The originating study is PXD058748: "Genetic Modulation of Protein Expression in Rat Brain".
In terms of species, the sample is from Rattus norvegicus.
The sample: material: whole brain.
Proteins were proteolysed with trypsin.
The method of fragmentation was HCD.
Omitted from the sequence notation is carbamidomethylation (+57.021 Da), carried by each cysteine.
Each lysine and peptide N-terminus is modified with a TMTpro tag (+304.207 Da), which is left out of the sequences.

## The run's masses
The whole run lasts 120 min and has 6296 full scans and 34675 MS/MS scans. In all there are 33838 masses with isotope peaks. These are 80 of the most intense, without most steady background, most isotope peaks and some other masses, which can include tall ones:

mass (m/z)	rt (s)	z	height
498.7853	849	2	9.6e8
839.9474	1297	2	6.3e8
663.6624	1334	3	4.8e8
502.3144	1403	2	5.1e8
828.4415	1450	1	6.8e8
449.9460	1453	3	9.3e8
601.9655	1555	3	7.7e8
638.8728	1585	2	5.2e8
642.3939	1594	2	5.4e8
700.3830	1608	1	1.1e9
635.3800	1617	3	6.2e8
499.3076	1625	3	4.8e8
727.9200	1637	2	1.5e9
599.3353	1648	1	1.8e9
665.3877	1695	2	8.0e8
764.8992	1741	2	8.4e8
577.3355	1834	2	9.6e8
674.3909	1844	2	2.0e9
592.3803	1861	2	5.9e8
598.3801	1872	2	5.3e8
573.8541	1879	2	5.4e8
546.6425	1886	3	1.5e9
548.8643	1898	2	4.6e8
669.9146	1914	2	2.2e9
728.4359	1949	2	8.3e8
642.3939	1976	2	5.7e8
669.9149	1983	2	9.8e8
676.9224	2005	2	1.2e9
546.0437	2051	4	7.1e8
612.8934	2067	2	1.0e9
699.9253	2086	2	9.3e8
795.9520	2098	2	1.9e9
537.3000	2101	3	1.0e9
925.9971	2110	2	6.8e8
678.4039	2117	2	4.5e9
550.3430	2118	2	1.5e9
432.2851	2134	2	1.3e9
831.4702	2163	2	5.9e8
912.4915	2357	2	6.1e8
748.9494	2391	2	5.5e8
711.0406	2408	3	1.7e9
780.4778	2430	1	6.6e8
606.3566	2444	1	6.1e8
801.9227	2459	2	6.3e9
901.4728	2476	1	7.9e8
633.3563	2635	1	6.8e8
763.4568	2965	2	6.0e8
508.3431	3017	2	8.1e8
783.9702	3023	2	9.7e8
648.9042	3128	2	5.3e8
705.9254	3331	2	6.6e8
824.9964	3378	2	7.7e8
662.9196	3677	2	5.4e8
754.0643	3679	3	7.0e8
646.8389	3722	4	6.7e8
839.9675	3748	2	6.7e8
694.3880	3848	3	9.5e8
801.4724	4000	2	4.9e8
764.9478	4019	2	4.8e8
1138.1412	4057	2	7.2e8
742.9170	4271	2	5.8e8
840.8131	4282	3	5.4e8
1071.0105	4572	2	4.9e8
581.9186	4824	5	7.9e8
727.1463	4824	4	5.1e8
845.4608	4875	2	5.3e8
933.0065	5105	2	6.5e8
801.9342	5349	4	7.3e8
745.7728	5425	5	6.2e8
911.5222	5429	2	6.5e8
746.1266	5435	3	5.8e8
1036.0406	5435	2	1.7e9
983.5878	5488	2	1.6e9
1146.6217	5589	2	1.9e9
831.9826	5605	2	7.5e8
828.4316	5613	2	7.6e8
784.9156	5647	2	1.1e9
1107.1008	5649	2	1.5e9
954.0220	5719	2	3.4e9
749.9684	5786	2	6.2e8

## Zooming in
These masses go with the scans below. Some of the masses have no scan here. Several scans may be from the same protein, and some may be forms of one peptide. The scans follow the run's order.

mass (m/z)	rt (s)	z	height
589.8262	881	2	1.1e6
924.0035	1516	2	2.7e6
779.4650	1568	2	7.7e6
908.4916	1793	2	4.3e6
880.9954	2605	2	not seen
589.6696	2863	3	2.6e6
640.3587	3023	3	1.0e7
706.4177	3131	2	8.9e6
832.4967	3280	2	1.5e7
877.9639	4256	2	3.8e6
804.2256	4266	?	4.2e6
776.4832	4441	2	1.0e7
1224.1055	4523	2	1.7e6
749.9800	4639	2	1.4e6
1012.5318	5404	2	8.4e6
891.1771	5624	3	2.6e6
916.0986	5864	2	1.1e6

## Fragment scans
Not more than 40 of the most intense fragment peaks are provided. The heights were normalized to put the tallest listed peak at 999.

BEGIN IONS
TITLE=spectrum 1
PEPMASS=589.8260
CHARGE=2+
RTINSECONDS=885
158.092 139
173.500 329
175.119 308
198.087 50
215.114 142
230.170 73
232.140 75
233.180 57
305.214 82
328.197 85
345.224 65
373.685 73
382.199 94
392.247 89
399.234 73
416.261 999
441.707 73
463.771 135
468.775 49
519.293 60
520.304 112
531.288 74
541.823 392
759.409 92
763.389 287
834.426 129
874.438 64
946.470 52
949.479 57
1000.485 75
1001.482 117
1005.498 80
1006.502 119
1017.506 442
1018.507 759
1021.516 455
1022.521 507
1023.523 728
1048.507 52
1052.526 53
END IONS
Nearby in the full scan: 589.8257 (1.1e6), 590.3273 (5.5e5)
Best candidate: SQQDALGR [near certain]
Source protein: Basement membrane-specific heparan sulfate proteoglycan core protein (Lama1, D4A409)
Marked peaks: 416.261 [y4], 175.119 [y1], 763.389 [b4], 215.114 [y2-NH3], 158.092 [y1-NH3], 834.426 [b5], 520.304 [b2], 392.247 [b1], 328.197 [y3-NH3], 305.214 [cleaved tag], 232.140 [y2], 531.288 [y5], 399.234 [y4-NH3], 345.224 [y3]

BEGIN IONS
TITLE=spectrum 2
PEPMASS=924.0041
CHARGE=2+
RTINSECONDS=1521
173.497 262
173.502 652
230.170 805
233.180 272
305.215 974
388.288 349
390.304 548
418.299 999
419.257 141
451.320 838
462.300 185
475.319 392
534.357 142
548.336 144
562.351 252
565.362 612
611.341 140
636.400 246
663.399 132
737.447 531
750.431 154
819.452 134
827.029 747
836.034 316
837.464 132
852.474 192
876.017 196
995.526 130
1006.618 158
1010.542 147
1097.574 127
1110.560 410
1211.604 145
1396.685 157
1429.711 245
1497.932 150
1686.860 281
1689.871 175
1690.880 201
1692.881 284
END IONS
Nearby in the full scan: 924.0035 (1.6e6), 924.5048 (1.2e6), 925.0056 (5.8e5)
Best candidate: IGSTSSSADTANK [near certain]
Source protein: Dual E2 ubiquitin-conjugating enzyme/E3 ubiquitin-protein ligase BIRC6 (Birc6, A0A0G2JZ53)
Marked peaks: 418.299 [b1], 305.215 [cleaved tag], 451.320 [y1], 565.362 [y2], 390.304 [a1], 737.447 [y4], 1110.560 [b9], 475.319 [b2], 562.351 [b3], 636.400 [y3], 1429.711 [y12], 852.474 [y5], 1396.685 [b12], 750.431 [b5], 1010.542 [y7], 1211.604 [b10], 548.336 [y2-NH3], 534.357 [a3], 819.452 [b6-H2O], 663.399 [b4], 837.464 [b6], 995.526 [b8], 1097.574 [y8]

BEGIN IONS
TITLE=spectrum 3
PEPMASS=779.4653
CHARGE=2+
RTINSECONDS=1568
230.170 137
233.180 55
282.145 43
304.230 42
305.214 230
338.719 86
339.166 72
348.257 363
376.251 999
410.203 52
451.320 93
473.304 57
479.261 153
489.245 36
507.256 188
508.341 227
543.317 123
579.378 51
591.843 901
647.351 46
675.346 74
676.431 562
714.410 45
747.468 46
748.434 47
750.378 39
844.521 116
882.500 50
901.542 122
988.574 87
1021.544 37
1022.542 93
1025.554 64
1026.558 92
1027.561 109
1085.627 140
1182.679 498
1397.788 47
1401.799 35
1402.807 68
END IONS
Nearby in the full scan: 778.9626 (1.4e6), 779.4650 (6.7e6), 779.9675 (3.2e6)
Best candidate: APPSGPAPAGK [near certain]
Source protein: Coiled-coil and C2 domain-containing protein 1A (Cc2d1a, Q66HA5)
Marked peaks: 376.251 [b1], 591.843 [y10++], 676.431 [y4], 1182.679 [y10], 348.257 [a1], 305.214 [cleaved tag], 508.341 [y2], 507.256 [internal-PPSGPA], 1085.627 [y9], 543.317 [y9++], 901.542 [y7], 844.521 [y6], 451.320 [y1], 988.574 [y8], 339.166 [internal-PPSG], 473.304 [b2], 410.203 [internal-PSGPA], 579.378 [y3], 882.500 [b7], 747.468 [y5], 714.410 [b5], 282.145 [internal-PPS]

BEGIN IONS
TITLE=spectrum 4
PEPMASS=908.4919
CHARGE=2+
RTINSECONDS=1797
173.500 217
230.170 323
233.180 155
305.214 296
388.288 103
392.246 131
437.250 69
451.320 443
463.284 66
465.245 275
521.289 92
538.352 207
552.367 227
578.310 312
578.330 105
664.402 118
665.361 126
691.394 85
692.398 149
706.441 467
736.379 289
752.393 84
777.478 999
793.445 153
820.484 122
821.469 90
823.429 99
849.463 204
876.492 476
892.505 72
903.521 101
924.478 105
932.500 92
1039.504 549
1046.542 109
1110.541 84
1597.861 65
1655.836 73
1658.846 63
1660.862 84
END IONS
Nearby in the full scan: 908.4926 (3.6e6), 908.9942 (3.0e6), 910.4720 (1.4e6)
Best candidate: CLSSATDPQTK [near certain]
Source protein: Protein transport protein Sec31A (Sec31a, Q9Z2Q1)
Marked peaks: 777.478 [y4], 1039.504 [b7], 451.320 [y1], 305.214 [cleaved tag], 465.245 [b1], 552.367 [y2], 665.361 [b3], 924.478 [b6], 578.330 [b2], 823.429 [b5], 752.393 [b4], 892.505 [y5], 437.250 [a1]

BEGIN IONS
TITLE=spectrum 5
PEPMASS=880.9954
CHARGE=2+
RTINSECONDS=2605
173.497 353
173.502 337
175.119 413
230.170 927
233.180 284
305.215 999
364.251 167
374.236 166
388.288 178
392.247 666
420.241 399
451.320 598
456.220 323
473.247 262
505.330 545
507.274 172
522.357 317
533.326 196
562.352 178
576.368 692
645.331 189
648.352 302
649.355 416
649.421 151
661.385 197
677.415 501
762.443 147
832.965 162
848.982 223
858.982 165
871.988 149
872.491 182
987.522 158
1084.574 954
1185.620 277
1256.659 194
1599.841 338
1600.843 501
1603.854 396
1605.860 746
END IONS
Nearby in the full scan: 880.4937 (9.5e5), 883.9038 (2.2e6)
Best candidate: SLATPGTALATPSNR [near certain]
Source protein: FERM and PDZ domain-containing protein 4 (Frmpd3, A0A8I5ZZJ0)
Marked peaks: 305.215 [cleaved tag], 1084.574 [y11], 576.368 [b3], 392.247 [b1], 505.330 [b2], 677.415 [b4], 175.119 [y1], 456.220 [y4-NH3], 1185.620 [y12], 473.247 [y4], 1256.659 [y13], 645.331 [y6], 872.491 [prec-H2O++ 13C], 364.251 [a1], 987.522 [y10], 649.421 [a4], 871.988 [prec-H2O++]

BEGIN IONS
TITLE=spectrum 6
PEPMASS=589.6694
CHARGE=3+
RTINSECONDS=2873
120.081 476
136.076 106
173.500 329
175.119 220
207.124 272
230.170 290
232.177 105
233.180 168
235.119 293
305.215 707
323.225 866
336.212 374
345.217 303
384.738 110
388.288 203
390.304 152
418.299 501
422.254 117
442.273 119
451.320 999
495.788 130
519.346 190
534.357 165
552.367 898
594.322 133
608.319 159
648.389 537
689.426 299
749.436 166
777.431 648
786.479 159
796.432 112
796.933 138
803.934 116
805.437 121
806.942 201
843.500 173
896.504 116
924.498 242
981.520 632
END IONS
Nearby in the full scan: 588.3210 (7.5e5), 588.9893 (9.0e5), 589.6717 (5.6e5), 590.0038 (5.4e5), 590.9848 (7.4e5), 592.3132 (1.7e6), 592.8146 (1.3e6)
Best candidate: LTEEFGPHTK [near certain]
Source protein: NCK associated protein 1 like (Nckap1l, A0ABK0L3V1)
Marked peaks: 451.320 [y1], 552.367 [y2], 305.215 [cleaved tag], 777.431 [b4], 981.520 [b6], 648.389 [b3], 418.299 [b1], 120.081 [imm. F], 336.212 [y3-H2O++], 345.217 [y3++], 689.426 [y3], 235.119 [internal-PH], 207.124 [internal-PH-CO], 924.498 [b5], 519.346 [b2], 843.500 [y5], 749.436 [a4], 534.357 [y2-H2O], 786.479 [y4], 608.319 [b8++], 390.304 [a1], 495.788 [y6++], 422.254 [y5++], 896.504 [a5], 384.738 [y4-H2O++]

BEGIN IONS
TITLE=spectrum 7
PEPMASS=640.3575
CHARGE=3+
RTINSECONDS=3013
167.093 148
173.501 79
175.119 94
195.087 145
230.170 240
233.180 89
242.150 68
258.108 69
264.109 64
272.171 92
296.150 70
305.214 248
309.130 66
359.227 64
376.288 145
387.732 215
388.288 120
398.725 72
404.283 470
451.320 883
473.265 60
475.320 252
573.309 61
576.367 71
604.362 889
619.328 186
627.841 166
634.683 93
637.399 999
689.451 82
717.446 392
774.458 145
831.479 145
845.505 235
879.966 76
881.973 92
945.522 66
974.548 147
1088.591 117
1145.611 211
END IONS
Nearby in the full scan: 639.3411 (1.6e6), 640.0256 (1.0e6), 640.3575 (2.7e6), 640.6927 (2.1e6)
Best candidate: LDALGAEDRLTVDAR [very likely]
Source protein: ADP-sugar pyrophosphatase (Nudt5, Q6AY63)
Marked peaks: 604.362 [b3], 717.446 [b4], 305.214 [cleaved tag], 845.505 [b6], 1145.611 [y10], 974.548 [b7], 774.458 [b5], 175.119 [y1], 634.683 [prec-NH3+++], 689.451 [a4], 576.367 [a3], 258.108 [internal-GAE], 242.150 [internal-ALG], 945.522 [y8], 573.309 [y10++], 473.265 [y8++]

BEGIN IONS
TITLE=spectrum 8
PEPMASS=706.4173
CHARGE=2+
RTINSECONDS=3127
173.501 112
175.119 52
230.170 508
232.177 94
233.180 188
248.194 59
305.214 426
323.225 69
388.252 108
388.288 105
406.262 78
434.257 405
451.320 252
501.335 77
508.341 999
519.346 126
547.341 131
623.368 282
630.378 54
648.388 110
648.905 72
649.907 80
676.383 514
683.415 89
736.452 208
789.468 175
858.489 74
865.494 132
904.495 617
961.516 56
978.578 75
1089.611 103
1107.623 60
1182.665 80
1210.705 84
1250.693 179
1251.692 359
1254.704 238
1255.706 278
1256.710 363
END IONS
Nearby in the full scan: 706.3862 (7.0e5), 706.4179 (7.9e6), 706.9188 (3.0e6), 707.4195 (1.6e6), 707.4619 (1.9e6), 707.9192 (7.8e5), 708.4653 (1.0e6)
Best candidate: LEELDGK [toss-up]; alternatively ELELDGK [toss-up]
The peaks leave doubt about the order of one residue pair.
Source protein: EMILIN-2 (Emilin2, F1LXD8), if the peptide is right
Marked peaks for the first candidate: 508.341 [y2], 904.495 [b5], 676.383 [b3], 305.214 [cleaved tag], 623.368 [y3], 451.320 [y1], 736.452 [y4], 789.468 [b4], 865.494 [y5], 547.341 [b2], 519.346 [a2], 648.388 [a3], 961.516 [b6]

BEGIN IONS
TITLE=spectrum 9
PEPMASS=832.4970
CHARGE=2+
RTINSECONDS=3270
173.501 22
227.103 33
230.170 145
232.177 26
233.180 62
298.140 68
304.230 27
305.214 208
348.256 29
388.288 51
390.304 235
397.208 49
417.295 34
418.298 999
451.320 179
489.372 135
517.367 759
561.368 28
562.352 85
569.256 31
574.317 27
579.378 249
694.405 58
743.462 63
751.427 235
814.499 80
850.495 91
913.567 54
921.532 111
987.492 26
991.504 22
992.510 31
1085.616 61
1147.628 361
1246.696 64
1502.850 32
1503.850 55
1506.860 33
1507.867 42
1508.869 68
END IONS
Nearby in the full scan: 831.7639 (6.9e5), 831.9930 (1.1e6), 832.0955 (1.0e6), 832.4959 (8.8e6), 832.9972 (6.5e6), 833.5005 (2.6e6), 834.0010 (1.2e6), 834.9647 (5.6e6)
Best candidate: LVPEAVGDQK [near certain]
Source protein: Cysteine--tRNA ligase, cytoplasmic (Cars1, A6HYC6)
Marked peaks: 418.298 [b1], 517.367 [b2], 1147.628 [y8], 579.378 [y2], 390.304 [a1], 751.427 [y4], 305.214 [cleaved tag], 451.320 [y1], 489.372 [a2], 921.532 [y6], 850.495 [y5], 562.352 [y2-NH3], 814.499 [b5], 298.140 [internal-PEA], 1246.696 [y9], 743.462 [b4], 1085.616 [b8], 694.405 [y3], 913.567 [b6], 397.208 [internal-VPEA], 227.103 [internal-PE], 569.256 [internal-PEAVGD], 561.368 [y2-H2O], 574.317 [y8++]

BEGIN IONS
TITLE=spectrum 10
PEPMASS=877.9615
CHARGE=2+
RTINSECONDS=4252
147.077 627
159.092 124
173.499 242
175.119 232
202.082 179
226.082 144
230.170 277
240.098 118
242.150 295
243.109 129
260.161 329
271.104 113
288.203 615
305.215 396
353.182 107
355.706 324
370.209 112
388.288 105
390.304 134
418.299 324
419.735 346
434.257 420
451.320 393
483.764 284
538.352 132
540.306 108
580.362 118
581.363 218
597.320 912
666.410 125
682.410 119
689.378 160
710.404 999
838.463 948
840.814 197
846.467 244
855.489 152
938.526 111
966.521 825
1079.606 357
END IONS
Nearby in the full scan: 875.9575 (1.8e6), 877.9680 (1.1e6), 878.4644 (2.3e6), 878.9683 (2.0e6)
Best candidate: EYLQQLQNSSLQ [near certain]
Source protein: Cysteine--tRNA ligase, cytoplasmic (Cars1, A6HYC6)
Marked peaks: 710.404 [b3], 838.463 [b4], 597.320 [b2], 966.521 [b5], 147.077 [y1], 434.257 [b1], 305.215 [cleaved tag], 1079.606 [b6], 260.161 [y2], 242.150 [y2-H2O], 202.082 [internal-NS], 243.109 [internal-QN], 682.410 [a3], 370.209 [internal-LQQ], 938.526 [a5]

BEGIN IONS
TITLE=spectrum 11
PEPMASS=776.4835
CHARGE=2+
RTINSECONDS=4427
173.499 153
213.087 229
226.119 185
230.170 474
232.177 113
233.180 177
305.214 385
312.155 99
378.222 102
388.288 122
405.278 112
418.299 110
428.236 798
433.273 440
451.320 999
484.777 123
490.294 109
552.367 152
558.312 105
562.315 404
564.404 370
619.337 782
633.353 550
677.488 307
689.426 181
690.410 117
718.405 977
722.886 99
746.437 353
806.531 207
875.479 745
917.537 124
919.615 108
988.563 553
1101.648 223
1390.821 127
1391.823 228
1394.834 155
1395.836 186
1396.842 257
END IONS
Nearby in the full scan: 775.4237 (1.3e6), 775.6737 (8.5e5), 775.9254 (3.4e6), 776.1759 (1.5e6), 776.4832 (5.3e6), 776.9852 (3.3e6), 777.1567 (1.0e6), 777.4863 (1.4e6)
Best candidate: QEALELIK [near certain]
Source protein: Complement C3 (C3, P01026)
Marked peaks: 451.320 [y1], 875.479 [b5], 988.563 [b6], 633.353 [b3], 433.273 [b1], 562.315 [b2], 305.214 [cleaved tag], 564.404 [y2], 746.437 [b4], 677.488 [y3], 1101.648 [b7], 806.531 [y4], 405.278 [a1], 919.615 [y5]

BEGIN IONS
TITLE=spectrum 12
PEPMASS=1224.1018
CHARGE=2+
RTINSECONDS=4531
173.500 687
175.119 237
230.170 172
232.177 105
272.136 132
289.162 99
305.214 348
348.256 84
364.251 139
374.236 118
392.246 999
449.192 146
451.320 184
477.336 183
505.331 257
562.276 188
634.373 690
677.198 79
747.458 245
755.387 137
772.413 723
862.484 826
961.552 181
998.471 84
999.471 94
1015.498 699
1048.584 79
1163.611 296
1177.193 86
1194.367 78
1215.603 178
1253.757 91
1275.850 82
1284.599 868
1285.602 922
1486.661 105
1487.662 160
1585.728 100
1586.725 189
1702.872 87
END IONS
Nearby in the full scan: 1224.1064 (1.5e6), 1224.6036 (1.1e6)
Best candidate: SIELDVSDGPDNEPILCNR [near certain]
Source protein: Inactive phospholipase C-like protein 1 (Plcl1, Q62688)
Marked peaks: 392.246 [b1], 1285.602 [y11 13C], 1284.599 [y11], 862.484 [b5], 772.413 [y6], 1015.498 [y8], 634.373 [b3], 305.214 [cleaved tag], 1163.611 [b8], 505.331 [b2], 747.458 [b4], 175.119 [y1], 1586.725 [y14 13C], 562.276 [y4], 477.336 [a2], 961.552 [b6], 1215.603 [prec-NH3++], 1487.662 [y13 13C], 449.192 [y3], 364.251 [a1], 755.387 [y6-NH3], 272.136 [y2-NH3], 1486.661 [y13], 1585.728 [y14], 289.162 [y2], 999.471 [y8-NH3 13C], 998.471 [y8-NH3], 1048.584 [b7]

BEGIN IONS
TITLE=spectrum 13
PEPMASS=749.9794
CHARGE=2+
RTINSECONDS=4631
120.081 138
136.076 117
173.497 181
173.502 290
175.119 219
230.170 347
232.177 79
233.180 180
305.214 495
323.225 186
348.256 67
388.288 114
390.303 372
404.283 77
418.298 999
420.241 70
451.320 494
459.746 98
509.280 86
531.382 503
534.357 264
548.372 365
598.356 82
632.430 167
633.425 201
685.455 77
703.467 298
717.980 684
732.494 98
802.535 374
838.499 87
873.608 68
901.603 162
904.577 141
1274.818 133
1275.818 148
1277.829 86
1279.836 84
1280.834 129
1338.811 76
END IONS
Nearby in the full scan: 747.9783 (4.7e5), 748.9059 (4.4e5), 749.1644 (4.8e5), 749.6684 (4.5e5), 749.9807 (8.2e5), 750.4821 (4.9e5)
Best candidate: LITAVVM(+15.99)K [near certain]
Source protein: Protein transport protein Sec31A (Sec31a, Q9Z2Q1)
Marked peaks: 418.298 [b1], 717.980 [prec-CH4SO++], 531.382 [b2], 305.214 [cleaved tag], 451.320 [y1], 802.535 [b5], 390.303 [a1], 703.467 [b4], 534.357 [y2-CH4SO], 633.425 [y3-CH4SO], 632.430 [b3], 901.603 [b6], 904.577 [y6-CH4SO], 732.494 [y4-CH4SO], 598.356 [y2], 685.455 [b4-H2O], 873.608 [a6]

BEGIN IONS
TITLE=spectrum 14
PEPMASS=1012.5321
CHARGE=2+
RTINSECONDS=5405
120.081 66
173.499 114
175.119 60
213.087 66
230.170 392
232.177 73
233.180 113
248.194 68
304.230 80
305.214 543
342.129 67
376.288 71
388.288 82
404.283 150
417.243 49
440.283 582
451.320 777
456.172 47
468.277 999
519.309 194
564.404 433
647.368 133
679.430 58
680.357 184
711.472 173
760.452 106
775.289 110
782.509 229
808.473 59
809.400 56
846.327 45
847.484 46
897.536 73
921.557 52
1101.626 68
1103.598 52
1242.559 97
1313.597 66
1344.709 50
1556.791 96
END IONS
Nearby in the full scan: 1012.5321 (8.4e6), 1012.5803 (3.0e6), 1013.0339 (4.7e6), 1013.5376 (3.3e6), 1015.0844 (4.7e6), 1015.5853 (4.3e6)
Best candidate: YPDENGFDAFLK [near certain]
Source protein: Nardilysin (Nrdc, P47245)
Marked peaks: 468.277 [b1], 451.320 [y1], 440.283 [a1], 305.214 [cleaved tag], 564.404 [y2], 782.509 [y4], 680.357 [b3], 711.472 [y3], 1242.559 [b8], 1556.791 [y11], 897.536 [y5], 1101.626 [y7], 342.129 [internal-PDE], 120.081 [imm. F], 213.087 [internal-PD], 1313.597 [b9], 809.400 [b4], 1344.709 [y9], 456.172 [internal-PDEN]

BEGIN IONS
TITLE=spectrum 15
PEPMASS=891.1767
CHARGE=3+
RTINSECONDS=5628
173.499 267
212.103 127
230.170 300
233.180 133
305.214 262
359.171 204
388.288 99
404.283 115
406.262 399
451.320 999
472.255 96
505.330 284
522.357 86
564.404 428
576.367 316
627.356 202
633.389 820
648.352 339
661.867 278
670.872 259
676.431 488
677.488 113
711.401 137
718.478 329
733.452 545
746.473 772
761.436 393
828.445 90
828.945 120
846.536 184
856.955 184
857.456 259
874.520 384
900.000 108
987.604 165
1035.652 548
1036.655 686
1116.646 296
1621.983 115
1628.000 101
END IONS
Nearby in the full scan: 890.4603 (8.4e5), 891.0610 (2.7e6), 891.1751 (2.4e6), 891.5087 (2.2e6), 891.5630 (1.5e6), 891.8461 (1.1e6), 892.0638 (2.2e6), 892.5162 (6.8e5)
Best candidate: VEDIILEHSVTDGLLGPGAK [near certain]
Source protein: Tetraspanin (Tspan15, B0BN23)
Marked peaks: 451.320 [y1], 733.452 [y5], 676.431 [y4], 761.436 [b4], 874.520 [b5], 648.352 [b3], 1116.646 [b7], 505.330 [a2], 661.867 [b9-H2O++], 305.214 [cleaved tag], 857.456 [b13++ 13C], 670.872 [b9++], 627.356 [b8++], 846.536 [y6], 856.955 [b13++], 987.604 [b6], 711.401 [b10-H2O++], 212.103 [internal-GPG], 828.945 [b12++ 13C], 404.283 [b1], 828.445 [b12++], 522.357 [y2]
Further peaks fit a co-eluting peptide: TVAGIPNFILK, charge 2, m/z 891.06; its peaks: 564.404 [y2], 576.367 [b3], 633.389 [b4], 677.488 [y3], 746.473 [b5], 1035.652 [y6]

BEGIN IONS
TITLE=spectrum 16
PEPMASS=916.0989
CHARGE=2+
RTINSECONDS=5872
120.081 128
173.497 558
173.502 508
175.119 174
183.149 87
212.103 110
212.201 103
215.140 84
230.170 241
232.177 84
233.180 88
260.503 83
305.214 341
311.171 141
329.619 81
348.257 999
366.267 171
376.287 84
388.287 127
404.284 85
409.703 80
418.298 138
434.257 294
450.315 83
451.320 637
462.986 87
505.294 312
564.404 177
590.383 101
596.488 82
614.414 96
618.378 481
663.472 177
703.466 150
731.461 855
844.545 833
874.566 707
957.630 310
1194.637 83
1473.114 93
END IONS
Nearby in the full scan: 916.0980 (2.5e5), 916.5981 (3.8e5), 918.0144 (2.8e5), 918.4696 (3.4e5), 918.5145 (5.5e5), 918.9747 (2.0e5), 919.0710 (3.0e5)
Best candidate: EALLLIPNVLK [near certain]
Source protein: FERM and PDZ domain-containing protein 4 (Frmpd3, A0A8I5ZZJ0)
Marked peaks: 731.461 [b4], 844.545 [b5], 874.566 [y5], 451.320 [y1], 618.378 [b3], 305.214 [cleaved tag], 505.294 [b2], 957.630 [b6], 434.257 [b1], 564.404 [y2], 663.472 [y3], 703.466 [a4], 311.171 [internal-PNV], 212.103 [internal-PN], 590.383 [a3]

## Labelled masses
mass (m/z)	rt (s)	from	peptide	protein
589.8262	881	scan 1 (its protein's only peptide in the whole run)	SQQDALGR	Lama1 (rests on one peptide)
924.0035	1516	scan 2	IGSTSSSADTANK	Birc6
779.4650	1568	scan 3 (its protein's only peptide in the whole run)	APPSGPAPAGK	Cc2d1a (rests on one peptide)
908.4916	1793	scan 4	CLSSATDPQTK	Sec31a
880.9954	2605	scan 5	SLATPGTALATPSNR	Frmpd3
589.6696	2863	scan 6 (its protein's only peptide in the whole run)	LTEEFGPHTK	Nckap1l (rests on one peptide)
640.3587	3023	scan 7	LDALGAEDRLTVDAR	Nudt5
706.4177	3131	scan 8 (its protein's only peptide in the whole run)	LEELDGK (uncertain)	Emilin2, if the peptide is right (rests on one peptide)
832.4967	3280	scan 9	LVPEAVGDQK	Cars1
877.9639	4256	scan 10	EYLQQLQNSSLQ	Cars1
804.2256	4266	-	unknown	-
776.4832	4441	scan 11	QEALELIK	C3
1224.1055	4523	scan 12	SIELDVSDGPDNEPILCNR	Plcl1
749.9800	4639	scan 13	LITAVVM(+15.99)K	Sec31a
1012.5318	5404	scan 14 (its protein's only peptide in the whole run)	YPDENGFDAFLK	Nrdc (rests on one peptide)
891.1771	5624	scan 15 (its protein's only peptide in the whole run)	VEDIILEHSVTDGLLGPGAK	Tspan15 (rests on one peptide)
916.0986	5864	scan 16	EALLLIPNVLK	Frmpd3

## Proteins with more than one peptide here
- Scans 4 and 13: 2 peptides of Protein transport protein Sec31A (Sec31a, Q9Z2Q1). These scans cover residues 628-635 and 1159-1169 of its 1249 residues.
- Scans 5 and 16: 2 peptides of FERM and PDZ domain-containing protein 4 (Frmpd3, A0A8I5ZZJ0). These scans cover residues 140-150 and 968-982 of its 1769 residues.
- Scans 9 and 10: 2 peptides of Cysteine--tRNA ligase, cytoplasmic (Cars1, A6HYC6). These scans cover residues 369-378 and 820-831 of its 831 residues.